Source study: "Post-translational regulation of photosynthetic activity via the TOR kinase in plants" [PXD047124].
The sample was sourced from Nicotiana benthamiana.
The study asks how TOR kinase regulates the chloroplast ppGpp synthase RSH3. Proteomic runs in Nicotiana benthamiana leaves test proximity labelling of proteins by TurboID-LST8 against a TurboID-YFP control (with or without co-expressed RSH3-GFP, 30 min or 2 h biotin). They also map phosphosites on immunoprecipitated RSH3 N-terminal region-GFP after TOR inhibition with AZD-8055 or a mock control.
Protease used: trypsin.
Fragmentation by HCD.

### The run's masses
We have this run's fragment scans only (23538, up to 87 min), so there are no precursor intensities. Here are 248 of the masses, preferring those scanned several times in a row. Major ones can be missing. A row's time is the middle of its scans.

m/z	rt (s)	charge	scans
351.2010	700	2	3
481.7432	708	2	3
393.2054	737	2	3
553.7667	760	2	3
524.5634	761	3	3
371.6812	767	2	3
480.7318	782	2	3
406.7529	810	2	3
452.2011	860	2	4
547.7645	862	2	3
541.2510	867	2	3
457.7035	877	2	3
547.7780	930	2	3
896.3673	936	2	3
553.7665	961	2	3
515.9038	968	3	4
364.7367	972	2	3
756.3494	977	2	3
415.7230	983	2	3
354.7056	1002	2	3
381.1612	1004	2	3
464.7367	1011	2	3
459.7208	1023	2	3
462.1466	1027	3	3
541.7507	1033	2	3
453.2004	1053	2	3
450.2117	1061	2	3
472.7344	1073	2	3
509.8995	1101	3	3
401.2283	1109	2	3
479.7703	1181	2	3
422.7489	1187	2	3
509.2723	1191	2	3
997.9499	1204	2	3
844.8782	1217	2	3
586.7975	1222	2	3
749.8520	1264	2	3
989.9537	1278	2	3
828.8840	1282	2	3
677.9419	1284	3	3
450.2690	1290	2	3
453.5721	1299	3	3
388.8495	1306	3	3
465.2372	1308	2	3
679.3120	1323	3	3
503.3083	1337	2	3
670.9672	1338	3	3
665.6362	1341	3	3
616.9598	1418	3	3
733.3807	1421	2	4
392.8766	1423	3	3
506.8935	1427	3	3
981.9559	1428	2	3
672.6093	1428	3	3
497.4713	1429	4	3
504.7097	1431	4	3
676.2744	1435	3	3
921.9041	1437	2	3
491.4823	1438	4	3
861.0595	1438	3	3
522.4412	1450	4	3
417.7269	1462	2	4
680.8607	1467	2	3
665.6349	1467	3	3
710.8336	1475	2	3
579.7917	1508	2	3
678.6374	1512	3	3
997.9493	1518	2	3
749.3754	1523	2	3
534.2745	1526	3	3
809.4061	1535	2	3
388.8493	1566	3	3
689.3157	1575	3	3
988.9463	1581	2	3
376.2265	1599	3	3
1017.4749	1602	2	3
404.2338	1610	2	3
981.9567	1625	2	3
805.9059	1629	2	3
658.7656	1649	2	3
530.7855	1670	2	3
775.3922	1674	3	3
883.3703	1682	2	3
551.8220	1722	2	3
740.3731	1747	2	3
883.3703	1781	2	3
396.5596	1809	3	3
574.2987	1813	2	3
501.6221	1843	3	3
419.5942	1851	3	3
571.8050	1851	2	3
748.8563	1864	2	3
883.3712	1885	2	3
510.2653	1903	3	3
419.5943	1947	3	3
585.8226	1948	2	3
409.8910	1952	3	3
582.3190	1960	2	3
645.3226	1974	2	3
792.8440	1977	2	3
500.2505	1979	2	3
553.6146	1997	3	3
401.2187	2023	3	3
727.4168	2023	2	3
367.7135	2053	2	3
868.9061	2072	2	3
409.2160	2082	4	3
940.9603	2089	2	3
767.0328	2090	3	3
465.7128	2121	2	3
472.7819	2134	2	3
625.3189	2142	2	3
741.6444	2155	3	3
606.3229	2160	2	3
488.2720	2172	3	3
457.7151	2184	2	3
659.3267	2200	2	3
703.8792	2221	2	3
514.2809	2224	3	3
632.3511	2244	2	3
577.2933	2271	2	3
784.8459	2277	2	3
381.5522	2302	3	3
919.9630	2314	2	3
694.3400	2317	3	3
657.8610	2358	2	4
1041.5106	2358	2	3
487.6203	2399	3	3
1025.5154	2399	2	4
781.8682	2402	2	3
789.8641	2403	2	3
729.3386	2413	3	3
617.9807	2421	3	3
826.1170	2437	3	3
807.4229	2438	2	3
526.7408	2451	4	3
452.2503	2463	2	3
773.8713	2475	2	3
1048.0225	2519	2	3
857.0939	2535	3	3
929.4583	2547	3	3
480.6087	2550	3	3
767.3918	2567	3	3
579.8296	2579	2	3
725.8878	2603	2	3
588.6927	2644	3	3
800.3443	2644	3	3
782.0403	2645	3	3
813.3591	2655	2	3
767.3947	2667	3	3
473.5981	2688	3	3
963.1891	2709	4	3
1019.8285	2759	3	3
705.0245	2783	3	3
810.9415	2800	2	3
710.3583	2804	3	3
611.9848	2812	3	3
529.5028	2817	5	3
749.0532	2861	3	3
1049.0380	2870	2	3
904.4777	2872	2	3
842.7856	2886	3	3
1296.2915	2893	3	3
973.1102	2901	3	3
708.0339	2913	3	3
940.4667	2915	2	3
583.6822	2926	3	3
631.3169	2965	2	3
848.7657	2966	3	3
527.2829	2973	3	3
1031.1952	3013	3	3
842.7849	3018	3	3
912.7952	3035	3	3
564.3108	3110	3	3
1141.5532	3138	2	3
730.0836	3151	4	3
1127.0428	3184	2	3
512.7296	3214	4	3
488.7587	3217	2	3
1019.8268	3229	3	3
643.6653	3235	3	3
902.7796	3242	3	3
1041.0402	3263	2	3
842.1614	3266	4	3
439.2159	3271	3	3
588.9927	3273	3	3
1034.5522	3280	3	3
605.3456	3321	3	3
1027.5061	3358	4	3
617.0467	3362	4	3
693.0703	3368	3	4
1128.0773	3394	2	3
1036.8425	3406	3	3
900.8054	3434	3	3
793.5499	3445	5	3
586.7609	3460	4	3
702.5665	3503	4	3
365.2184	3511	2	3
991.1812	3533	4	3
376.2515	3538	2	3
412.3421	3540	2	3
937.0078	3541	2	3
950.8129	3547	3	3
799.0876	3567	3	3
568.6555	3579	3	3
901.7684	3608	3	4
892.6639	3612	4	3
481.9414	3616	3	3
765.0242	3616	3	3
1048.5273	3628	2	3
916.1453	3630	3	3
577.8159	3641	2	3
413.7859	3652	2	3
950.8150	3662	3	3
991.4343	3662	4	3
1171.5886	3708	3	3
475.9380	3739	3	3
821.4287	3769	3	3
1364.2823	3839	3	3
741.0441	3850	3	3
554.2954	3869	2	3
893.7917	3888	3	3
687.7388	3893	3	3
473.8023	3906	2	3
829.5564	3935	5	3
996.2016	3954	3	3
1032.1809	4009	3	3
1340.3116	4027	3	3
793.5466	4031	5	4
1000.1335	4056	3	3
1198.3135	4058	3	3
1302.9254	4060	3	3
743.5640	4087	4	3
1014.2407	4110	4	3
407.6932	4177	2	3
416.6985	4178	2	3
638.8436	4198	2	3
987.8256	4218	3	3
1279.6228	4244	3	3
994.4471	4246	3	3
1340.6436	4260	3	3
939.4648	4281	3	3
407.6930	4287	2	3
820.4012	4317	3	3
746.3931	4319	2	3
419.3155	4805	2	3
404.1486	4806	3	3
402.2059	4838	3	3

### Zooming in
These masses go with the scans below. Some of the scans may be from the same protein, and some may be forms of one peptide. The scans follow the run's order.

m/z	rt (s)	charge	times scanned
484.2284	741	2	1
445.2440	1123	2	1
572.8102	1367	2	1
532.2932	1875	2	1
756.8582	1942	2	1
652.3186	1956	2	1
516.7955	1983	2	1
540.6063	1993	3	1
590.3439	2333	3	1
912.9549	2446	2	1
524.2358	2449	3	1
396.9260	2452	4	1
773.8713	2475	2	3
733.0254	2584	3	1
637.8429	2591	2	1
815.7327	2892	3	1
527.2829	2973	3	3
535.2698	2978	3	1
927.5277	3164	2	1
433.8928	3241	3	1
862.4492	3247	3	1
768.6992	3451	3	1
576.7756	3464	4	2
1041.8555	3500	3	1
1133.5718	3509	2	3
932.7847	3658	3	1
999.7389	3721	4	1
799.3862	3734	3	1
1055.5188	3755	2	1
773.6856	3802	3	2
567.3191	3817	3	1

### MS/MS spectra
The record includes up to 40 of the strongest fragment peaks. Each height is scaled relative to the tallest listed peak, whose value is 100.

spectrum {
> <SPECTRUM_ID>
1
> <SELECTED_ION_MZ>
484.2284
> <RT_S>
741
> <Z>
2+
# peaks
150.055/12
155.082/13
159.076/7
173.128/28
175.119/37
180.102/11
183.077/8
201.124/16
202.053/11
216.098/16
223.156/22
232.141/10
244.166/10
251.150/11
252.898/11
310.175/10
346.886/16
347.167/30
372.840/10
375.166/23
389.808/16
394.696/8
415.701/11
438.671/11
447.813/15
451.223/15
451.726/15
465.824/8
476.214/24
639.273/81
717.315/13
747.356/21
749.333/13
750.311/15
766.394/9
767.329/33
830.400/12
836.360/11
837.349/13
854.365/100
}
Annotated peaks: y1 = 175.119, y3 = 347.167, y4 = 476.214, y5 = 639.273, y6 = 767.329, y7 = 854.365, b2 = 201.124, y6-NH3 = 750.311, y6-H2O++ = 375.166, y7-H2O = 836.360, a2 = 173.128, SQ internal = 216.098
Best match: ISQYEGDR
Conf.: firm
Protein: Protein disulfide-isomerase (PDI1, A0A9E7VCC7, Nicotiana benthamiana)

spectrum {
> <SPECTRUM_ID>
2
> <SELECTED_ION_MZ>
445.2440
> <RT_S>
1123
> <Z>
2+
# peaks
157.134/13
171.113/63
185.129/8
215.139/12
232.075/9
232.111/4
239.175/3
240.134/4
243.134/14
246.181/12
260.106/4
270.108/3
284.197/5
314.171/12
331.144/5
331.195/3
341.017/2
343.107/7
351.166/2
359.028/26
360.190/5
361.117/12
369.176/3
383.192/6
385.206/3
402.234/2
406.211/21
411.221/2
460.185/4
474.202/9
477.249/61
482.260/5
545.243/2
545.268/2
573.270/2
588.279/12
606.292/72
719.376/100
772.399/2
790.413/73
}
Annotated peaks: y2 = 246.181, y3 = 406.211, y4 = 477.249, y5 = 606.292, y6 = 719.376, y6++ = 360.190, y7 = 790.413, b2 = 171.113, b3 = 284.197, y5-H2O = 588.279, y7-H2O = 772.399, AL-CO internal = 157.134, AL internal = 185.129, LE-CO internal = 215.139, AC[Carbamidomethyl] internal = 232.075, C[Carbamidomethyl]V-CO internal = 232.111, LE internal = 243.134, C[Carbamidomethyl]V internal = 260.106, ALE internal = 314.171, AC[Carbamidomethyl]V internal = 331.144, EAC[Carbamidomethyl]-H2O internal = 343.107, EAC[Carbamidomethyl] internal = 361.117, ALEA internal = 385.206, EAC[Carbamidomethyl]V internal = 460.185, LEAC[Carbamidomethyl] internal = 474.202
Best match: VALEAC[Carbamidomethyl]VK
Conf.: firm
Protein: Ribulose bisphosphate carboxylase large chain (rbcL, Q3C1J4, Nicotiana sylvestris)

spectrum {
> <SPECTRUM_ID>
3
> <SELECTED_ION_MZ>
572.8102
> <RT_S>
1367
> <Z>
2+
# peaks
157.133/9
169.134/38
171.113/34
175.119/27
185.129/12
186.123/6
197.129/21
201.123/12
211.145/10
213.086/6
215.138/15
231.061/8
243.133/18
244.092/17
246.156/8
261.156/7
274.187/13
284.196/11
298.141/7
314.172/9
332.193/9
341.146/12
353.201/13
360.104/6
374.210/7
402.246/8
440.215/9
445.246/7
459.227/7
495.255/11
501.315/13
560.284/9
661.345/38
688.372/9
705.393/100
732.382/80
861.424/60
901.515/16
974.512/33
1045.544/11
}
Relative to scan 2, this peptide measures about 255.13 Da heavier. Recurring here: that scan's b2 and b3. Shifted by that mass: scan 2's y2 to 501.315 (y4 here), y3 to 661.345 (y5 here), y4 to 732.382 (y6 here), y5 to 861.424 (y7 here), y6 to 974.512 (y8 here).
Annotated peaks: y1 = 175.119, y2 = 246.156, y3 = 402.246, y4 = 501.315, y5 = 661.345, y6 = 732.382, y7 = 861.424, y8 = 974.512, y9 = 1045.544, b2 = 171.113, b3 = 284.196, AL-CO internal = 157.133, AL internal = 185.129, LE-CO internal = 215.138, LE internal = 243.133, ALE internal = 314.172
Best match: VALEAC[Carbamidomethyl]VK[Formyl]AR
Conf.: good
Protein: Ribulose bisphosphate carboxylase large chain (rbcL, Q3C1J4, Nicotiana sylvestris)

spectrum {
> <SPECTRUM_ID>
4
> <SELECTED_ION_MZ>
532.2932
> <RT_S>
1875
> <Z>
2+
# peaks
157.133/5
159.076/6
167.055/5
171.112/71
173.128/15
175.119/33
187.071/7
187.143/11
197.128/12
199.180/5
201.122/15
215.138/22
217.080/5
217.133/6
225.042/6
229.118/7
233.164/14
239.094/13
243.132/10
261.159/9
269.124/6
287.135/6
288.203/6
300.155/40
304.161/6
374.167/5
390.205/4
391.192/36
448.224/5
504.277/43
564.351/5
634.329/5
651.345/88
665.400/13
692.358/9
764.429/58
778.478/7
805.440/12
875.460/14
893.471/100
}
Annotated peaks: y1 = 175.119, y2 = 304.161, y3 = 391.192, y4 = 504.277, y5 = 651.345, y6 = 764.429, y7 = 893.471, b2 = 171.112, b3 = 300.155, y2-NH3 = 287.135, y3-NH3 = 374.167, y7-H2O = 875.460, IS-CO internal = 173.128, IS internal = 201.122, EL-CO internal = 215.138, SE internal = 217.080, VE internal = 229.118, LF-CO internal = 233.164, EL internal = 243.132, LF internal = 261.159, ELF internal = 390.205
Best match: AVELFISER
Conf.: firm
Protein: 1-deoxy-D-xylulose-5-phosphate reductoisomerase (LOC104224492, A0A1U7W774, Nicotiana sylvestris)

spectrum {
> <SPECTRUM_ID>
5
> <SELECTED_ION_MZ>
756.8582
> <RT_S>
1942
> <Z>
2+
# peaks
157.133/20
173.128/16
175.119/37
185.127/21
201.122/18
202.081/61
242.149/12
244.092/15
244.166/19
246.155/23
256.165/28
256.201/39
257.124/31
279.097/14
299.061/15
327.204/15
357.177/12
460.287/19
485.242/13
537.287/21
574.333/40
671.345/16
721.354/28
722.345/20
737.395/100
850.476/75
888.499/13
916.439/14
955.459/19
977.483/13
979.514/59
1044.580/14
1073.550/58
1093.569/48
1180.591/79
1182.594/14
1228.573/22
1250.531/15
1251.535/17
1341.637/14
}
Annotated peaks: y1 = 175.119, y2 = 246.155, y4 = 460.287, y5 = 574.333, y6 = 737.395, y7 = 850.476, y8 = 979.514, y9 = 1093.569, y10 = 1180.591, b3 = 202.081, b12-NH3 = 1250.531, IA-CO internal = 157.133, IA internal = 185.127, NE internal = 244.092, NEL internal = 357.177, b12-NH3 13C = 1251.535
Best match: SGGMSNELYNTIAR
Conf.: firm
Protein: ATP citrate synthase (LOC104236939, A0A1U7XQU0, Nicotiana sylvestris)

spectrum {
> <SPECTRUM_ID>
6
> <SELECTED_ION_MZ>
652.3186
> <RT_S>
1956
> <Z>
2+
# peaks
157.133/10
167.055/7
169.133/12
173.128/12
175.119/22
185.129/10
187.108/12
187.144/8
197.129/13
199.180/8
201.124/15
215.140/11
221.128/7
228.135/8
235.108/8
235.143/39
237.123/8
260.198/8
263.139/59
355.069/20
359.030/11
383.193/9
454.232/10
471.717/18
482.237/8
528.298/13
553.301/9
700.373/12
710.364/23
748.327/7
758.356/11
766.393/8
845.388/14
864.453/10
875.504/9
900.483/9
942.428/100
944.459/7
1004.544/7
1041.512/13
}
Annotated peaks: y1 = 175.119, y4 = 482.237, y6 = 758.356, y7 = 845.388, y8 = 942.428, y8++ = 471.717, y9 = 1041.512, b2 = 263.139, a2 = 235.143, VP-CO internal = 169.133, VP internal = 197.129, SF internal = 235.108
Best match: VYVPSFESYGR
Conf.: firm
Protein: CSC1-like protein ERD4 (LOC104230485, A0A1U7WNU7, Nicotiana sylvestris)

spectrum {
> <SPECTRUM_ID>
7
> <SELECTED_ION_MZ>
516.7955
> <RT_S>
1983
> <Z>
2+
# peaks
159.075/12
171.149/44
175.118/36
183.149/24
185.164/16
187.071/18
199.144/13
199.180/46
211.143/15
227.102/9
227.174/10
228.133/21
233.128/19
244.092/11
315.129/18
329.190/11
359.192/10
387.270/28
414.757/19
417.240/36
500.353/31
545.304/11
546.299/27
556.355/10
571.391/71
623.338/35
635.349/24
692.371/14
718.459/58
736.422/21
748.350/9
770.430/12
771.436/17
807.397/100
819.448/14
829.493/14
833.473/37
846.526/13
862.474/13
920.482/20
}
Annotated peaks: y1 = 175.118, y3 = 387.270, y4 = 500.353, y5 = 571.391, y6 = 718.459, b2 = 187.071, b3 = 315.129, y7-NH3 = 829.493, a2 = 159.075
Best match: ADQFAILVR
Conf.: firm
Protein: CSC1-like protein ERD4 (LOC104230485, A0A1U7WNU7, Nicotiana sylvestris)

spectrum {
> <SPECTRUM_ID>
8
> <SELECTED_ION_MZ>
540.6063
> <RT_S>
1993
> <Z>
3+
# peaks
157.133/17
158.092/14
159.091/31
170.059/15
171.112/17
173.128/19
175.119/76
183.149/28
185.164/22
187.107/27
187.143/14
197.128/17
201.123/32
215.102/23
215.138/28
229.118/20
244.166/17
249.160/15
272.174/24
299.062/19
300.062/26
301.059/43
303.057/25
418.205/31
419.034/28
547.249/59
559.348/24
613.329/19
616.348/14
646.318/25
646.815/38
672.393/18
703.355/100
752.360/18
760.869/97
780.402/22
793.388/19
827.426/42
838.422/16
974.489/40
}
Annotated peaks: y1 = 175.119, y3 = 418.205, y4 = 547.249, y5 = 646.318, y6 = 793.388, y10++ = 646.815, y11++ = 703.355, y12++ = 760.869, b2 = 215.102, b7 = 827.426, b8 = 974.489, y1-NH3 = 158.092, y12-NH3++ = 752.360, a2 = 187.107, DL-CO internal = 201.123, DL internal = 229.118
Best match: VDLLRDDFVEQDR
Conf.: firm
Protein: Ribulose bisphosphate carboxylase large chain (rbcL, Q3C1J4, Nicotiana sylvestris)

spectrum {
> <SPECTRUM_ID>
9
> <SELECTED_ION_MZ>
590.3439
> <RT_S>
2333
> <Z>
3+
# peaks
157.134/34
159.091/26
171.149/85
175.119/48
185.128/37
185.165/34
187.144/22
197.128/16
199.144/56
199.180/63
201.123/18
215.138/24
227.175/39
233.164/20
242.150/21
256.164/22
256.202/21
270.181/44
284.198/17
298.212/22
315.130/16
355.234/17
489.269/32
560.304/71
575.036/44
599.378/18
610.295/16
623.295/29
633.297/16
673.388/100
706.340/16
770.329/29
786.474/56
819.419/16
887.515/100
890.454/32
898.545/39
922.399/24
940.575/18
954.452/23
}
Annotated peaks: y4 = 489.269, y5 = 560.304, y6 = 673.388, y7 = 786.474, y8 = 887.515, b2 = 199.144, b3 = 270.181, a2 = 171.149, ALA internal = 256.164, VAL internal = 284.198, LLA internal = 298.212, ADQ internal = 315.130, VALA internal = 355.234
Best match: VVALAAGSNVTLLADQVK
Conf.: good
Protein: 1-deoxy-D-xylulose-5-phosphate reductoisomerase (LOC104224492, A0A1U7W774, Nicotiana sylvestris)

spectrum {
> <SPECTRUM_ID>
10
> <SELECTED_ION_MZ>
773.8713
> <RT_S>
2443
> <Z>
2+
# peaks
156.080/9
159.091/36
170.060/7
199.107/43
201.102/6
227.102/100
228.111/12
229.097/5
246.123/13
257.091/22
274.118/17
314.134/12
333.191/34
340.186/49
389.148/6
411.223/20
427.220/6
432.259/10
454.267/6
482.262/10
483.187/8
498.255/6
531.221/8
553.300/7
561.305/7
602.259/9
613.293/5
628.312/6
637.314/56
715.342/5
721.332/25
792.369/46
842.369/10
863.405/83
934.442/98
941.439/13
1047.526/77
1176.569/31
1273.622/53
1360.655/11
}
Annotated peaks: y2 = 333.191, y3 = 432.259, y4 = 561.305, y5 = 721.332, y6 = 792.369, y7 = 863.405, y8 = 934.442, y9 = 1047.526, y10 = 1176.569, y11 = 1273.622, y11++ = 637.314, y12 = 1360.655, b2 = 274.118, b5 = 613.293, y11-H2O++ = 628.312, a2 = 246.123, PE-CO internal = 199.107, PE internal = 227.102, SPE internal = 314.134, PEL internal = 340.186, C[Carbamidomethyl]EV internal = 389.148, PELA internal = 411.223, SPEL internal = 427.220, PELAA internal = 482.262, PELAAA internal = 553.300, imm. W = 159.091
Best match: WSPELAAAC[Carbamidomethyl]EVWK
Conf.: firm
Protein: Ribulose bisphosphate carboxylase large chain (rbcL, Q3C1J4, Nicotiana sylvestris)

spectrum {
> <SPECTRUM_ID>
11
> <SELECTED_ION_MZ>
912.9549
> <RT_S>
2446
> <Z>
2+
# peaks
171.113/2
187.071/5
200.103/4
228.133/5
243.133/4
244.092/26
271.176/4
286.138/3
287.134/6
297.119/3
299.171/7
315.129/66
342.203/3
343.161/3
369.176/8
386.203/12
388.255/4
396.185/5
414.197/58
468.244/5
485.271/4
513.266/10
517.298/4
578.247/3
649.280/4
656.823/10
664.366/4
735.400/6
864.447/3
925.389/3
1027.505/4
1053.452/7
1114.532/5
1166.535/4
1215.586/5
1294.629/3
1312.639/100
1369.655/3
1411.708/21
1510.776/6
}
Annotated peaks: y4 = 388.255, y5 = 517.298, y6 = 664.366, y7 = 735.400, y8 = 864.447, y9 = 1027.505, y10 = 1114.532, y11 = 1215.586, y12 = 1312.639, y12++ = 656.823, y13 = 1411.708, y14 = 1510.776, b2 = 187.071, b3 = 244.092, b4 = 315.129, b5 = 414.197, b6 = 513.266, y12-H2O = 1294.629, b4-H2O = 297.119, b5-H2O = 396.185, a4 = 287.134, a5 = 386.203, a6 = 485.271, AV internal = 171.113, AGA internal = 200.103, GAV internal = 228.133, PTS internal = 286.138, AGAV internal = 299.171, PTSYE internal = 578.247, PTSYEA internal = 649.280
Best match: DAGAVVPTSYEAFEGAIK
Conf.: firm
Protein: ATP citrate synthase (LOC104236939, A0A1U7XQU0, Nicotiana sylvestris)

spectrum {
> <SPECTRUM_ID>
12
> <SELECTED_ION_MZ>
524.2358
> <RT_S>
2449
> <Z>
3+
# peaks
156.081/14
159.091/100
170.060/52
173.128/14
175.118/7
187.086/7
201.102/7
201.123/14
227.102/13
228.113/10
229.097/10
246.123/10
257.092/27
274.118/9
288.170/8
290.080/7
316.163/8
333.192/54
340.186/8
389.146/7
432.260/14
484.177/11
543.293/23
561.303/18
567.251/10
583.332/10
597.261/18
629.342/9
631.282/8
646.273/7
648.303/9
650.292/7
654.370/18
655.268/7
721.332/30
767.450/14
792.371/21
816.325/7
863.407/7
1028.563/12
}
Compared with scan 10, the neutral mass is about 23.96 Da heavier. Recurring here: that scan's b2, y2, y3, y4, y5, y6 and y7.
Annotated peaks: y2 = 333.192, y3 = 432.260, y4 = 561.303, y5 = 721.332, y6 = 792.371, y7 = 863.407, b2 = 274.118, y2-NH3 = 316.163, y4-H2O = 543.293, a2 = 246.123, C[Carbamidomethyl]E internal = 290.080, C[Carbamidomethyl]EV internal = 389.146, imm. W = 159.091
Best match: WSPELAAAC[Carbamidomethyl]EVWK, carrying an aluminium ion in place of three protons (+23.958 Da) at an undetermined site
Conf.: good
Protein: Ribulose bisphosphate carboxylase large chain (rbcL, Q3C1J4, Nicotiana sylvestris)

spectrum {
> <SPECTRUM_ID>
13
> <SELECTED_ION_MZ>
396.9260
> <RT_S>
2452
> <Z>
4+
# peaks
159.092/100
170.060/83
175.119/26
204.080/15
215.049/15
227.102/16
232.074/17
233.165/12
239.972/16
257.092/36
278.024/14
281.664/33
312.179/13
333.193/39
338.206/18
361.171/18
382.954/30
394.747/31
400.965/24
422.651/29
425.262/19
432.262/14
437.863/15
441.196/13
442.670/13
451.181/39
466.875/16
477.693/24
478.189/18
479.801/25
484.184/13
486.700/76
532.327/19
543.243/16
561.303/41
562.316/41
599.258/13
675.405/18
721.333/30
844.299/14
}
Annotated peaks: no assignments
Best match: no reliable match

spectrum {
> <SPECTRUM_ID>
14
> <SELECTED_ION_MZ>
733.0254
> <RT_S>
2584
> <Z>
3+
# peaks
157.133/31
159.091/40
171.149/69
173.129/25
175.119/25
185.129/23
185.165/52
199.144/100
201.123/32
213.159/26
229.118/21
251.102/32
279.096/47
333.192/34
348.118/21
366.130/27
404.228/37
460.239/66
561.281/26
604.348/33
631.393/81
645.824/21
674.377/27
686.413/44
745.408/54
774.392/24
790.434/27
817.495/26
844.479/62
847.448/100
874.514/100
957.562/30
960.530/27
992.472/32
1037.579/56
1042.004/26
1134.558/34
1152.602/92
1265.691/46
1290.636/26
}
Annotated peaks: y4 = 460.239, y5 = 561.281, y6 = 674.377, y7 = 745.408, y8 = 844.479, y9 = 957.562
Best match: FEDNFDATSNVIVAITPTDK
Conf.: good
Protein: Oxygen-evolving enhancer protein 2-2, chloroplastic (PSBP2, P18212, Nicotiana tabacum) (or a close relative)

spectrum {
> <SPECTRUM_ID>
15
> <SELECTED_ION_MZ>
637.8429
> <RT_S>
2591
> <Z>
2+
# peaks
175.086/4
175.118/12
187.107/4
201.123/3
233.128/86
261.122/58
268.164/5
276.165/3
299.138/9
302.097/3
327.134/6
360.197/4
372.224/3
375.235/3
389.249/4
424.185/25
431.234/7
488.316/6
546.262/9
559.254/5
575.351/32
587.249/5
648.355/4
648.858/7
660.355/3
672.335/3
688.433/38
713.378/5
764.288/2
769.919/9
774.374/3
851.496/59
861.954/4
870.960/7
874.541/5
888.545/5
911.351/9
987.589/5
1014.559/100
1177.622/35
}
Annotated peaks: y1 = 175.118, y2 = 276.165, y3 = 389.249, y4 = 488.316, y5 = 575.351, y6 = 688.433, y7 = 851.496, y8 = 1014.559, y9 = 1177.622, b2 = 261.122, b3 = 424.185, b4 = 587.249, y3-NH3 = 372.224, a2 = 233.128, a4 = 559.254, SV internal = 187.107, LS internal = 201.123, YY-CO internal = 299.138, YY internal = 327.134
Best match: PYYYLSVLTR
Conf.: firm
Protein: Oxygen-evolving enhancer protein 2-2, chloroplastic (PSBP2, P18212, Nicotiana tabacum)

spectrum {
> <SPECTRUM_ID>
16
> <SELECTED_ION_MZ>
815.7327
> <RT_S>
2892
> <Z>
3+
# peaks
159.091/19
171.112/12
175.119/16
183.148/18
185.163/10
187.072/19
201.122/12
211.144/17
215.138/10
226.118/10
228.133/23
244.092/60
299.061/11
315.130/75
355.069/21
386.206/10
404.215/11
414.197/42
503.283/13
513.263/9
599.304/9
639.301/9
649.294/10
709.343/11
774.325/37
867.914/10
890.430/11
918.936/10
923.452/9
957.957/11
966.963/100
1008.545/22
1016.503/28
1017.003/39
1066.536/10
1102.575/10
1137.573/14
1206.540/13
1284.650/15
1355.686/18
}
Relative to scan 11, the neutral mass is about 620.28 Da heavier. Shared peaks include scan 11's b2, b3, b4, b5 and b6. Moved by the same mass, divided by the ion's charge: scan 11's y4 to 1008.545 (y9 here), y5 to 1137.573 (y10 here), y6 to 1284.650 (y11 here), y7 to 1355.686 (y12 here), y12++ to 966.963 (y17++ here).
Annotated peaks: y5 = 639.301, y9 = 1008.545, y10 = 1137.573, y11 = 1284.650, y12 = 1355.686, y15++ = 867.914, y17++ = 966.963, y18++ = 1016.503, b2 = 187.072, b3 = 244.092, b4 = 315.130, b5 = 414.197, b6 = 513.263, y17-H2O++ = 957.957, a5 = 386.206, AV internal = 171.112, GAV internal = 228.133, y18++ 13C = 1017.003
Best match: DAGAVVPTSYEAFEGAIKDTFEK
Conf.: firm
Protein: ATP citrate synthase (LOC104236939, A0A1U7XQU0, Nicotiana sylvestris)

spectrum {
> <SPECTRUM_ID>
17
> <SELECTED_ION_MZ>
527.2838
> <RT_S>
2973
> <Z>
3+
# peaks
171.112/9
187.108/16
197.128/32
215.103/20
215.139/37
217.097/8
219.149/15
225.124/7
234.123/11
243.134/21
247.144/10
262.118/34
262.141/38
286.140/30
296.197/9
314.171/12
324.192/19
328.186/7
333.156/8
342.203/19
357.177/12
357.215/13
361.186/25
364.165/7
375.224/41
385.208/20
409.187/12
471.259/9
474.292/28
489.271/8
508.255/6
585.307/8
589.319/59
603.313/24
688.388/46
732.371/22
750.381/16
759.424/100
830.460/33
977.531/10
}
Annotated peaks: y2 = 262.141, y3 = 375.224, y4 = 474.292, y5 = 589.319, y6 = 688.388, y7 = 759.424, y8 = 830.460, y9 = 977.531, b2 = 243.134, b3 = 342.203, b4 = 489.271, b5 = 603.313, b6 = 750.381, y3-H2O = 357.215, b2-H2O = 225.124, b3-H2O = 324.192, b4-H2O = 471.259, b5-H2O = 585.307, b6-H2O = 732.371, a2 = 215.139, AV internal = 171.112, VD-CO internal = 187.108, VD internal = 215.103, VF-CO internal = 219.149, FN-CO internal = 234.123, VF internal = 247.144, FN internal = 262.118, AVD internal = 286.140, VDV internal = 314.171, DVL internal = 328.186, NFA internal = 333.156, AAVD internal = 357.177, VFN internal = 361.186, AVDV internal = 385.208, FNF internal = 409.187, VFNF internal = 508.255
Best match: EIVFNFAAVDVLDK
Conf.: firm
Protein: Ribulose bisphosphate carboxylase large chain (rbcL, Q3C1J4, Nicotiana sylvestris)

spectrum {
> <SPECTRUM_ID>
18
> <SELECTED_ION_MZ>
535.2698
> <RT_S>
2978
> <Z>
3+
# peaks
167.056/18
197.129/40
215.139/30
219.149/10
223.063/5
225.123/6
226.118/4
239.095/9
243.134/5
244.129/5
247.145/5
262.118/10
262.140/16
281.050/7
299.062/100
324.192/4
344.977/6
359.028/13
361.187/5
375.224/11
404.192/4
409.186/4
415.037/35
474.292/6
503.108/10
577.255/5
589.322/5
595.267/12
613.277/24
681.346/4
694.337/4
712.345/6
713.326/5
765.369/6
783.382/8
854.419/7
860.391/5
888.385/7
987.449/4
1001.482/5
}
Against scan 17, the neutral mass is about 23.96 Da heavier. Shared peaks include scan 17's b2, y2, y3 and y4. Moved by the same mass: that scan's y5 to 613.277, y6 to 712.345, y7 to 783.382, y8 to 854.419, y9 to 1001.482.
Annotated peaks: y2 = 262.140, y3 = 375.224, y4 = 474.292, y5 = 613.277, y6 = 712.345, y7 = 783.382, y8 = 854.419, y9 = 1001.482, b2 = 243.134, y2-H2O = 244.129, y5-H2O = 595.267, y6-H2O = 694.337, y7-H2O = 765.369, b2-H2O = 225.123, b3-H2O = 324.192, a2 = 215.139, VFN internal = 361.187, NFAA internal = 404.192, FNF internal = 409.186
Best match: EIVFNFAAVDVLDK with an aluminium ion in place of three protons (+23.958 Da) (unlocalised)
Conf.: good
Protein: Ribulose bisphosphate carboxylase large chain (rbcL, Q3C1J4, Nicotiana sylvestris)

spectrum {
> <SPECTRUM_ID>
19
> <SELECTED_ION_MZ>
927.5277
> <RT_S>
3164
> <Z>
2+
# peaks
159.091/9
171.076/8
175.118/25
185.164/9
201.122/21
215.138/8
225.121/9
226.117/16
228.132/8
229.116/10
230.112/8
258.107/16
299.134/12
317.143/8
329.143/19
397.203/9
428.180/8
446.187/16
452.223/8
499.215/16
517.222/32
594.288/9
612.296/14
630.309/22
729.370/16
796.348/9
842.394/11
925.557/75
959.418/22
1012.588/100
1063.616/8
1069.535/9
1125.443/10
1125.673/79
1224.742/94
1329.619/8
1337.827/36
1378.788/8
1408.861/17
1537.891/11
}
Annotated peaks: y1 = 175.118, y8 = 925.557, y9 = 1012.588, y10 = 1125.673, y11 = 1224.742, y12 = 1337.827, y13 = 1408.861, y14 = 1537.891, b3 = 317.143, b4 = 446.187, b5 = 517.222, b6 = 630.309, b7 = 729.370, b2-H2O = 171.076, b3-H2O = 299.134, b4-H2O = 428.180, b5-H2O = 499.215, b6-H2O = 612.296, LS internal = 201.122, TQ internal = 230.112, QE internal = 258.107, QEA internal = 329.143, imm. W = 159.091
Best match: STQEAIVLSPWVALAIR
Conf.: firm
Protein: Sucrose synthase (LOC104239665, A0A1U7XSQ6, Nicotiana sylvestris)

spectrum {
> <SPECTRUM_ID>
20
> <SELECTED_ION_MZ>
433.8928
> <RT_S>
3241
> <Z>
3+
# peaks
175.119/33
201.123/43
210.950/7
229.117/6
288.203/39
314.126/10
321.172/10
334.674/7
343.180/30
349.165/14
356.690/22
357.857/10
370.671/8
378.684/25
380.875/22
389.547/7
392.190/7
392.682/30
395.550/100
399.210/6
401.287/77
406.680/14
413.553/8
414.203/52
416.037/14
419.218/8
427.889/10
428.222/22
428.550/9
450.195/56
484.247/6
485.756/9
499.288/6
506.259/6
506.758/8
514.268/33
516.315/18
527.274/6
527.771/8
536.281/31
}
Annotated peaks: y1 = 175.119, y2 = 288.203, y3 = 401.287, y8++ = 485.756, y9++ = 536.281, y9+++ = 357.857, y10+++ = 395.550, b2 = 229.117, y6-NH3++ = 392.190, y9-H2O++ = 527.274, y9-NH3++ = 527.771, a2 = 201.123, prec-H2O+++ = 427.889
Best match: DITLGFVDLLR plus a calcium ion in place of two protons (+37.947 Da), site not determined
Conf.: good
Protein: Ribulose bisphosphate carboxylase large chain (rbcL, Q3C1J4, Nicotiana sylvestris)

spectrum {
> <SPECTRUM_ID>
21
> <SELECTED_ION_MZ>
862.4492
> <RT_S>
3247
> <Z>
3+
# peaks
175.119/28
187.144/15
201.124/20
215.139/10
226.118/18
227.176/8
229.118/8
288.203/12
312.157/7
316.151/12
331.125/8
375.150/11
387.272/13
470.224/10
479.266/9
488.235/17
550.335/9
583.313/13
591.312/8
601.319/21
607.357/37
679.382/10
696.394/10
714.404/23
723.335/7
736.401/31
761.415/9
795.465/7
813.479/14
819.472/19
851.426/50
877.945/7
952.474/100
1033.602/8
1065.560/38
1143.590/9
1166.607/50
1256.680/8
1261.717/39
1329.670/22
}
Annotated peaks: y1 = 175.119, y2 = 288.203, y3 = 387.272, y4 = 550.335, y5 = 607.357, y6 = 736.401, y7 = 851.426, y8 = 952.474, y9 = 1065.560, y10 = 1166.607, y11 = 1329.670, b4 = 375.150, b5 = 488.235, b6 = 601.319, b7 = 714.404, b8 = 813.479, b11 = 1143.590, b12 = 1256.680, b5-H2O = 470.224, b6-H2O = 583.313, b7-H2O = 696.394, b8-H2O = 795.465, TL-CO internal = 187.144, DL-CO internal = 201.124, TL internal = 215.139, LL internal = 227.176, DL internal = 229.118, SDL internal = 316.151, QSD internal = 331.125
Best match: ATSDLLLVQSDLYTLTDEGYVIR
Conf.: firm
Protein: UTP--glucose-1-phosphate uridylyltransferase (LOC107821280, A0A1S4CQ62, Nicotiana tabacum)

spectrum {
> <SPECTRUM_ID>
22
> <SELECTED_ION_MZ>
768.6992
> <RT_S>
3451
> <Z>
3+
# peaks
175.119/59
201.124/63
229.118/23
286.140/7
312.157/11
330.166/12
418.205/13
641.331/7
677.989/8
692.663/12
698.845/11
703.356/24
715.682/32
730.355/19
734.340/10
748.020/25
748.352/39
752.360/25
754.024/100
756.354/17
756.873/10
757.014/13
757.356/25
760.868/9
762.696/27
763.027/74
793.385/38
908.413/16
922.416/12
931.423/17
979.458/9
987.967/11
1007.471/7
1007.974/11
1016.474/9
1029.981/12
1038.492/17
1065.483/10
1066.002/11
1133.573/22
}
Compared with scan 20, this peptide measures about 1004.42 Da heavier. The peaks in common include scan 20's b2 and y1. Moved by the same mass, divided by the ion's charge: scan 20's y8++ to 987.967 (y16++ here), y9++ to 1038.492 (y17++ here), y9+++ to 692.663 (y17+++ here), y10+++ to 730.355 (y18+++ here).
Annotated peaks: y1 = 175.119, y3 = 418.205, y6 = 793.385, y7 = 908.413, y11++ = 703.356, y15++ = 931.423, y16++ = 987.967, y17++ = 1038.492, y17+++ = 692.663, y18+++ = 730.355, b2 = 229.118, b3 = 330.166, b11++ = 641.331, b12++ = 698.845, b13++ = 756.354, b17++ = 1007.974, b18++ = 1065.483, y15-H2O++ = 922.416, y16-NH3++ = 979.458, y17-NH3++ = 1029.981, b3-H2O = 312.157, a2 = 201.124, prec-H2O+++ = 762.696, prec-NH3+++ = 763.027
Best match: DITLGFVDLLRDDFVEQDR and a calcium ion in place of two protons (+37.947 Da), position not fixed by the fragments
Conf.: good
Protein: Ribulose bisphosphate carboxylase large chain (rbcL, Q3C1J4, Nicotiana sylvestris)

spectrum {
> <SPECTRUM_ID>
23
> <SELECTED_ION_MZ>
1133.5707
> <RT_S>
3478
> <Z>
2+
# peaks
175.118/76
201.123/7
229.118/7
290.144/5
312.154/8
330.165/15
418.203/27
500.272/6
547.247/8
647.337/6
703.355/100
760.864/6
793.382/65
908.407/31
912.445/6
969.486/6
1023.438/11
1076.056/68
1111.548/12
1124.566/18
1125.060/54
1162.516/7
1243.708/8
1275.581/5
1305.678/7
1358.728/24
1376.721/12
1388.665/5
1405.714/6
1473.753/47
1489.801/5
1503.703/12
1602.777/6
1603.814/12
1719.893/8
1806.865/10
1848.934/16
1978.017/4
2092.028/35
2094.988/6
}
Compared with scan 22, the neutral mass is about 37.95 Da lighter. Recurring here: that scan's b2, b3, y1, y3, y6, y7 and y11++. Shifted by that mass, divided by the ion's charge: that scan's y15++ to 912.445.
Annotated peaks: y1 = 175.118, y2 = 290.144, y3 = 418.203, y4 = 547.247, y6 = 793.382, y7 = 908.407, y8 = 1023.438, y11 = 1405.714, y11++ = 703.355, y12++ = 760.864, y15++ = 912.445, y18++ = 1076.056, b2 = 229.118, b3 = 330.165, b5 = 500.272, b6 = 647.337, b11 = 1243.708, b12 = 1358.728, b13 = 1473.753, b15 = 1719.893, b16 = 1848.934, b18 = 2092.028, y9-NH3 = 1162.516, y10-NH3 = 1275.581, y11-NH3 = 1388.665, y12-NH3 = 1503.703, y13-NH3 = 1602.777, y15-NH3 = 1806.865, b3-H2O = 312.154, a2 = 201.123, prec-H2O++ = 1124.566, prec-NH3++ = 1125.060
Best match: DITLGFVDLLRDDFVEQDR
Conf.: firm
Protein: Ribulose bisphosphate carboxylase large chain (rbcL, Q3C1J4, Nicotiana sylvestris)

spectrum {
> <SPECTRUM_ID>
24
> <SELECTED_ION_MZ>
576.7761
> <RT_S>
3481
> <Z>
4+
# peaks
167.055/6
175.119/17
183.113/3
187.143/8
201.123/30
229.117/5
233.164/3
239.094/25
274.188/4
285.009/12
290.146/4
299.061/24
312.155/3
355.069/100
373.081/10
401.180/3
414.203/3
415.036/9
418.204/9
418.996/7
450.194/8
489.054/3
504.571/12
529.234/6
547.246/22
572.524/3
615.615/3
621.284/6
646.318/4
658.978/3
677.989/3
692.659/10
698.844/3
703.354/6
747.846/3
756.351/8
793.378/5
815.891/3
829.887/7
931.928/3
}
The same neutral mass as scan 22, at another charge and at about the same time. Shared peaks include scan 22's b2, b12++, b13++, y1, y3, y6, y11++ and y17+++.
Annotated peaks: y1 = 175.119, y2 = 290.146, y3 = 418.204, y4 = 547.246, y5 = 646.318, y6 = 793.378, y11++ = 703.354, y15+++ = 621.284, y16+++ = 658.978, y17+++ = 692.659, b2 = 229.117, b12++ = 698.844, b13++ = 756.351, b14++ = 829.887, y3-NH3 = 401.180, y4-H2O = 529.234, b3-H2O = 312.155, b13-NH3++ = 747.846, a2 = 201.123, prec-NH3++++ = 572.524
Best match: DITLGFVDLLRDDFVEQDR plus a calcium ion in place of two protons (+37.947 Da), site not determined
Conf.: good
Protein: Ribulose bisphosphate carboxylase large chain (rbcL, Q3C1J4, Nicotiana sylvestris)

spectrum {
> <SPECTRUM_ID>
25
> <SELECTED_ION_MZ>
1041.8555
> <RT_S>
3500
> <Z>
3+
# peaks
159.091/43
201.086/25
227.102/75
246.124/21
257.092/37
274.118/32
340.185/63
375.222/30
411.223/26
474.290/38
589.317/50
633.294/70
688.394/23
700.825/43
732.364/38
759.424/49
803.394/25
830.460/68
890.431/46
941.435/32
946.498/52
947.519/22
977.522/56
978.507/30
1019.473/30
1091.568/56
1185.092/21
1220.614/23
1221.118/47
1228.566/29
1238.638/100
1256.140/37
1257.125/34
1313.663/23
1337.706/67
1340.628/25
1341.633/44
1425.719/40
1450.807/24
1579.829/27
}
Against scan 17, the neutral mass is about 1543.72 Da heavier. Recurring here: scan 17's y3, y4, y5, y7, y8 and y9.
Annotated peaks: y3 = 375.222, y4 = 474.290, y5 = 589.317, y7 = 759.424, y8 = 830.460, y9 = 977.522, y10 = 1091.568, y11 = 1238.638, y12 = 1337.706, y14 = 1579.829, y20++ = 1185.092, y21++ = 1220.614, y22++ = 1256.140, y25++ = 1425.719, b2 = 274.118, y16-H2O++ = 946.498, a2 = 246.124, PE internal = 227.102, PEL internal = 340.185, PELA internal = 411.223, imm. W = 159.091, y21++ 13C = 1221.118
Best match: WSPELAAAC[Carbamidomethyl]EVW[Oxidation]KEIVFNFAAVDVLDK
Conf.: tentative
Protein: Ribulose bisphosphate carboxylase large chain (rbcL, Q3C1J4, Nicotiana sylvestris), if the peptide is right

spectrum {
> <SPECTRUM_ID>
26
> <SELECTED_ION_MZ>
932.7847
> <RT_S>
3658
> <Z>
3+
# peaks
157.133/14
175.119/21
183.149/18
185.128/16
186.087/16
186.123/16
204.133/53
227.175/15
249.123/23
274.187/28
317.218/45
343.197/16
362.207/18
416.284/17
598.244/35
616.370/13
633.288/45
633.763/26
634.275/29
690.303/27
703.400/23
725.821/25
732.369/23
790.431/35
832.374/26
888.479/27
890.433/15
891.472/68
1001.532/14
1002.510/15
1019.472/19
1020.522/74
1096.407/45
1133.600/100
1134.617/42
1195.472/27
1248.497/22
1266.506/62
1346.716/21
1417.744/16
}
Annotated peaks: y2 = 204.133, y3 = 317.218, y4 = 416.284, y6 = 616.370, y7 = 703.400, y8 = 790.431, y9 = 891.472, y10 = 1020.522, y11 = 1133.600, y13 = 1346.716, y14 = 1417.744, b11 = 1096.407, b12 = 1195.472, b13 = 1266.506, y2-H2O = 186.123, y7-H2O++ = 343.197, y10-H2O = 1002.510, b13-H2O = 1248.497, AI-CO internal = 157.133, AI internal = 185.128, AN internal = 186.087
Best match: TDSEGGFESDAVAIANVLETSSAEVIGK
Conf.: firm
Protein: a variant or close relative of Oxygen-evolving enhancer protein 2-2, chloroplastic (PSBP2, P18212, Nicotiana tabacum)

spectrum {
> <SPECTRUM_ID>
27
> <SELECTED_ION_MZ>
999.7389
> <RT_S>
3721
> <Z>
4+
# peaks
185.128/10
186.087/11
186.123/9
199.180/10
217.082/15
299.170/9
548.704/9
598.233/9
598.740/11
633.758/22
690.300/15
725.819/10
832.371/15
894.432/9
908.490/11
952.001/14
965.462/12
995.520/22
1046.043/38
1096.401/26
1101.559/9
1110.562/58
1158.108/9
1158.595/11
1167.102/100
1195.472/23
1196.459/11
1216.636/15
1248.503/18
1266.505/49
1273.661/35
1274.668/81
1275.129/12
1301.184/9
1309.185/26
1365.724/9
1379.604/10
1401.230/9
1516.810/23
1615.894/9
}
Annotated peaks: y10 = 1274.668, y13 = 1516.810, y14 = 1615.894, y16++ = 908.490, y17++ = 952.001, y18++ = 995.520, y19++ = 1046.043, y20++ = 1110.562, y21++ = 1167.102, y22++ = 1216.636, y23++ = 1273.661, y24++ = 1309.185, y25++ = 1365.724, y26++ = 1401.230, y31+++ = 1101.559, b2 = 217.082, b11 = 1096.401, b12 = 1195.472, b13 = 1266.505, b14 = 1379.604, y3-H2O++ = 186.123, y21-H2O++ = 1158.108, y21-NH3++ = 1158.595, b13-H2O = 1248.503, AI internal = 185.128, AN internal = 186.087, IAN internal = 299.170
Best match: TDSEGGFESDAVAIANVLETSSAEVGGKPYYYLSVLTR
Conf.: good
Protein: Oxygen-evolving enhancer protein 2-2, chloroplastic (PSBP2, P18212, Nicotiana tabacum)

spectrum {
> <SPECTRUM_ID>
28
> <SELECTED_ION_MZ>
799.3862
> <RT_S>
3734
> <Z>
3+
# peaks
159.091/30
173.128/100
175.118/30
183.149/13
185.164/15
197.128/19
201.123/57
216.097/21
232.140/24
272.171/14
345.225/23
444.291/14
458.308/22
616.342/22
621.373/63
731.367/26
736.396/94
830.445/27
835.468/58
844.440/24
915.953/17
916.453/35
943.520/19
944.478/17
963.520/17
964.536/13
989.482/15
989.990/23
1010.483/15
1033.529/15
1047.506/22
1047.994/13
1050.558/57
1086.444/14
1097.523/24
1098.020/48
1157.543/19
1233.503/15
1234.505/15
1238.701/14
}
Annotated peaks: y1 = 175.118, y2 = 232.140, y3 = 345.225, y4 = 458.308, y5 = 621.373, y6 = 736.396, y7 = 835.468, y8 = 963.520, y9 = 1050.558, y18++ = 1047.994, b2 = 201.123, b10 = 1086.444, b11 = 1233.503, y9-NH3 = 1033.529, a2 = 173.128, SQ internal = 216.097, b11 13C = 1234.505
Best match: SITDFGSPEQFLSQVDYLLGR plus an aluminium ion in place of three protons (+23.958 Da), site not determined
Conf.: good
Protein: Oxygen-evolving enhancer protein 2-2, chloroplastic (PSBP2, P18212, Nicotiana tabacum) (or a close relative)

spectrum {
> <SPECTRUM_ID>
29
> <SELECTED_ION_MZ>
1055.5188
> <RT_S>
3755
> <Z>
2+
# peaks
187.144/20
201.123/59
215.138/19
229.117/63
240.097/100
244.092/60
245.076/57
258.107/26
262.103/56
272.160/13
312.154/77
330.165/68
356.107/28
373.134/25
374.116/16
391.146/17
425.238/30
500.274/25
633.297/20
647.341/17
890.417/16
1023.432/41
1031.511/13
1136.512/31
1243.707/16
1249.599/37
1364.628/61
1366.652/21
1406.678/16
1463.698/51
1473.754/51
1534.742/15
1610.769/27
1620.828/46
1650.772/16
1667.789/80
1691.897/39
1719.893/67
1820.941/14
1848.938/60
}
Relative to scan 23, this peptide measures about 156.10 Da lighter. The peaks in common include that scan's b2, b3, b5, b6, b11, b13, b15 and b16. Moved by the same mass: scan 23's y3 to 262.103 (y2 here), y4 to 391.146 (y3 here), y11 to 1249.599 (y10 here).
Annotated peaks: y2 = 262.103, y3 = 391.146, y8 = 1023.432, y9 = 1136.512, y10 = 1249.599, y11 = 1364.628, y12 = 1463.698, y13 = 1610.769, y14 = 1667.789, b2 = 229.117, b3 = 330.165, b5 = 500.274, b6 = 647.341, b11 = 1243.707, b13 = 1473.754, b14 = 1620.828, b15 = 1719.893, b16 = 1848.938, y2-H2O = 244.092, y2-NH3 = 245.076, y3-H2O = 373.134, y3-NH3 = 374.116, y14-NH3 = 1650.772, b3-H2O = 312.154, b4-H2O = 425.238, a2 = 201.123, a15 = 1691.897, a16 = 1820.941, IT-CO internal = 187.144, IT internal = 215.138, EQ-H2O internal = 240.097, EQ internal = 258.107, TLG internal = 272.160
Best match: DITLGFVDLLRDDFVEQD
Conf.: firm
Protein: Ribulose bisphosphate carboxylase large chain (rbcL, Q3C1J4, Nicotiana sylvestris)

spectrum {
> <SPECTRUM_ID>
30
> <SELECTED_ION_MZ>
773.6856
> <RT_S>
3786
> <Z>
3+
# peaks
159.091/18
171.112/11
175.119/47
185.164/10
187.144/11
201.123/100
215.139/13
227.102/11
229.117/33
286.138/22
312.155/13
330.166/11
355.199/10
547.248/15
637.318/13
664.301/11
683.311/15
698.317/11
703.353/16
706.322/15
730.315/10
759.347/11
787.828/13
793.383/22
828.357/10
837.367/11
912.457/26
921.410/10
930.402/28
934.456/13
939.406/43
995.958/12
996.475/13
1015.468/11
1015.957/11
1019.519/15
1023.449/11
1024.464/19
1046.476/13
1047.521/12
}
Relative to scan 23, the neutral mass is about 52.91 Da heavier. The peaks in common include that scan's y1, y4, y6, y8, y11++ and y15++.
Annotated peaks: y1 = 175.119, y4 = 547.248, y6 = 793.383, y8 = 1023.449, y11++ = 703.353, y15++ = 912.457, y17++ = 1019.519, b12++ = 706.322, b14++ = 837.367, b17++ = 1015.468, b14-H2O++ = 828.357
Best match: DITLGFVDLLRDDFVEQDR, carrying an iron(III) ion in place of three protons (+52.911 Da) at an undetermined site
Conf.: good
Protein: Ribulose bisphosphate carboxylase large chain (rbcL, Q3C1J4, Nicotiana sylvestris)

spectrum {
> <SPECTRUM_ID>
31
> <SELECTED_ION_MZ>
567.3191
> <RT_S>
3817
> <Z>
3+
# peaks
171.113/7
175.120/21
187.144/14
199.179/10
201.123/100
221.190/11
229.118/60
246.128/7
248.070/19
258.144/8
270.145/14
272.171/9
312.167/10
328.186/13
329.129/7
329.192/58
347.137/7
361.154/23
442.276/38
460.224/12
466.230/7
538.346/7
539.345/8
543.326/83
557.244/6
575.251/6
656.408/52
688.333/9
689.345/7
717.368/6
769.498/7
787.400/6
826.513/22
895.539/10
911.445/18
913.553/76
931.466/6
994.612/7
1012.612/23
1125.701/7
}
Annotated peaks: y1 = 175.120, y2 = 272.171, y3 = 329.192, y4 = 442.276, y5 = 543.326, y6 = 656.408, y7 = 769.498, y8 = 826.513, y9 = 913.553, y10 = 1012.612, y11 = 1125.701, b2 = 229.118, b3 = 328.186, b5 = 575.251, b6 = 688.333, b7 = 787.400, b9 = 931.466, y3-NH3 = 312.167, y9-H2O = 895.539, y10-H2O = 994.612, b5-H2O = 557.244, a2 = 201.123, GL internal = 171.113, SC[Carbamidomethyl] internal = 248.070, SGL internal = 258.144, VSC[Carbamidomethyl]-H2O internal = 329.129, VSC[Carbamidomethyl] internal = 347.137, SC[Carbamidomethyl]L internal = 361.154, LVSC[Carbamidomethyl] internal = 460.224
Best match: DLVSC[Carbamidomethyl]LVSGLLTIGPR
Conf.: firm
Protein: ATP citrate synthase (LOC104236939, A0A1U7XQU0, Nicotiana sylvestris)

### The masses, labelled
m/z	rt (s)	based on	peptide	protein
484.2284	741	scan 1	ISQYEGDR	PDI1
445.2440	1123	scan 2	VALEAC[Carbamidomethyl]VK	rbcL
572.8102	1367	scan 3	VALEAC[Carbamidomethyl]VK[Formyl]AR	rbcL
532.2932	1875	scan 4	AVELFISER	1-deoxy-D-xylulose-5-phosphate reductoisomerase (A0A1U7W774)
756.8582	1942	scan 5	SGGMSNELYNTIAR	ATP citrate synthase (A0A1U7XQU0)
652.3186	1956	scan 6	VYVPSFESYGR	CSC1-like protein ERD4 (A0A1U7WNU7)
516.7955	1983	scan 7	ADQFAILVR	CSC1-like protein ERD4 (A0A1U7WNU7)
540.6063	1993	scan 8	VDLLRDDFVEQDR	rbcL
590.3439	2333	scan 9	VVALAAGSNVTLLADQVK	1-deoxy-D-xylulose-5-phosphate reductoisomerase (A0A1U7W774)
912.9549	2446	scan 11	DAGAVVPTSYEAFEGAIK	ATP citrate synthase (A0A1U7XQU0)
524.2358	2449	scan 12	WSPELAAAC[Carbamidomethyl]EVWK plus an aluminium ion in place of three protons (+23.958 Da), site not determined	rbcL
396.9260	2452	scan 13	unlabelled	-
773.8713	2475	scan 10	WSPELAAAC[Carbamidomethyl]EVWK	rbcL
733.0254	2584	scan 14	FEDNFDATSNVIVAITPTDK	PSBP2 (or a close relative)
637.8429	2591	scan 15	PYYYLSVLTR	PSBP2
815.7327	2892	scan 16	DAGAVVPTSYEAFEGAIKDTFEK	ATP citrate synthase (A0A1U7XQU0)
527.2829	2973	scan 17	EIVFNFAAVDVLDK	rbcL
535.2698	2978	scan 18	EIVFNFAAVDVLDK and an aluminium ion in place of three protons (+23.958 Da), position not fixed by the fragments	rbcL
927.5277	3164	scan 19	STQEAIVLSPWVALAIR	Sucrose synthase (A0A1U7XSQ6)
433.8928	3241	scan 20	DITLGFVDLLR, carrying a calcium ion in place of two protons (+37.947 Da) at an undetermined site	rbcL
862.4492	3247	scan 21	ATSDLLLVQSDLYTLTDEGYVIR	UTP--glucose-1-phosphate uridylyltransferase (A0A1S4CQ62)
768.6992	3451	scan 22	DITLGFVDLLRDDFVEQDR and a calcium ion in place of two protons (+37.947 Da), position not fixed by the fragments	rbcL
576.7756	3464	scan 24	DITLGFVDLLRDDFVEQDR with a calcium ion in place of two protons (+37.947 Da) (unlocalised)	rbcL
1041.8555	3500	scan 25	WSPELAAAC[Carbamidomethyl]EVW[Oxidation]KEIVFNFAAVDVLDK (uncertain)	rbcL, if the peptide is right
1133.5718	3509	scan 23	DITLGFVDLLRDDFVEQDR	rbcL
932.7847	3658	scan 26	TDSEGGFESDAVAIANVLETSSAEVIGK	a variant or close relative of PSBP2
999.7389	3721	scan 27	TDSEGGFESDAVAIANVLETSSAEVGGKPYYYLSVLTR	PSBP2
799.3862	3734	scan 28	SITDFGSPEQFLSQVDYLLGR with an aluminium ion in place of three protons (+23.958 Da); the site is not settled	PSBP2 (or a close relative)
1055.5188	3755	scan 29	DITLGFVDLLRDDFVEQD	rbcL
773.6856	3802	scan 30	DITLGFVDLLRDDFVEQDR, carrying an iron(III) ion in place of three protons (+52.911 Da) at an undetermined site	rbcL
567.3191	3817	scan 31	DLVSC[Carbamidomethyl]LVSGLLTIGPR	ATP citrate synthase (A0A1U7XQU0)

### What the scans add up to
- Scans 2, 3, 8, 10, 12, 17, 18, 20, 22, 23, 24, 29 and 30: 8 peptides of Ribulose bisphosphate carboxylase large chain (rbcL, Q3C1J4, Nicotiana sylvestris). These scans cover residues 340-358, 422-431 and 451-477 of its 477 residues. Scan 25 may belong here too.
- Scans 4 and 9: 2 peptides of 1-deoxy-D-xylulose-5-phosphate reductoisomerase (LOC104224492, A0A1U7W774, Nicotiana sylvestris). These scans cover residues 105-122 and 410-418 of its 473 residues.
- Scans 5, 11, 16 and 31: 4 peptides of ATP citrate synthase (LOC104236939, A0A1U7XQU0, Nicotiana sylvestris). These scans cover residues 176-189, 294-316 and 432-447 of its 608 residues.
- Scans 6 and 7: 2 peptides of CSC1-like protein ERD4 (LOC104230485, A0A1U7WNU7, Nicotiana sylvestris). These scans cover residues 185-193 and 601-611 of its 723 residues.
- Scans 14, 15, 26, 27 and 28: 5 peptides of Oxygen-evolving enhancer protein 2-2, chloroplastic (PSBP2, P18212, Nicotiana tabacum) or of its close relatives.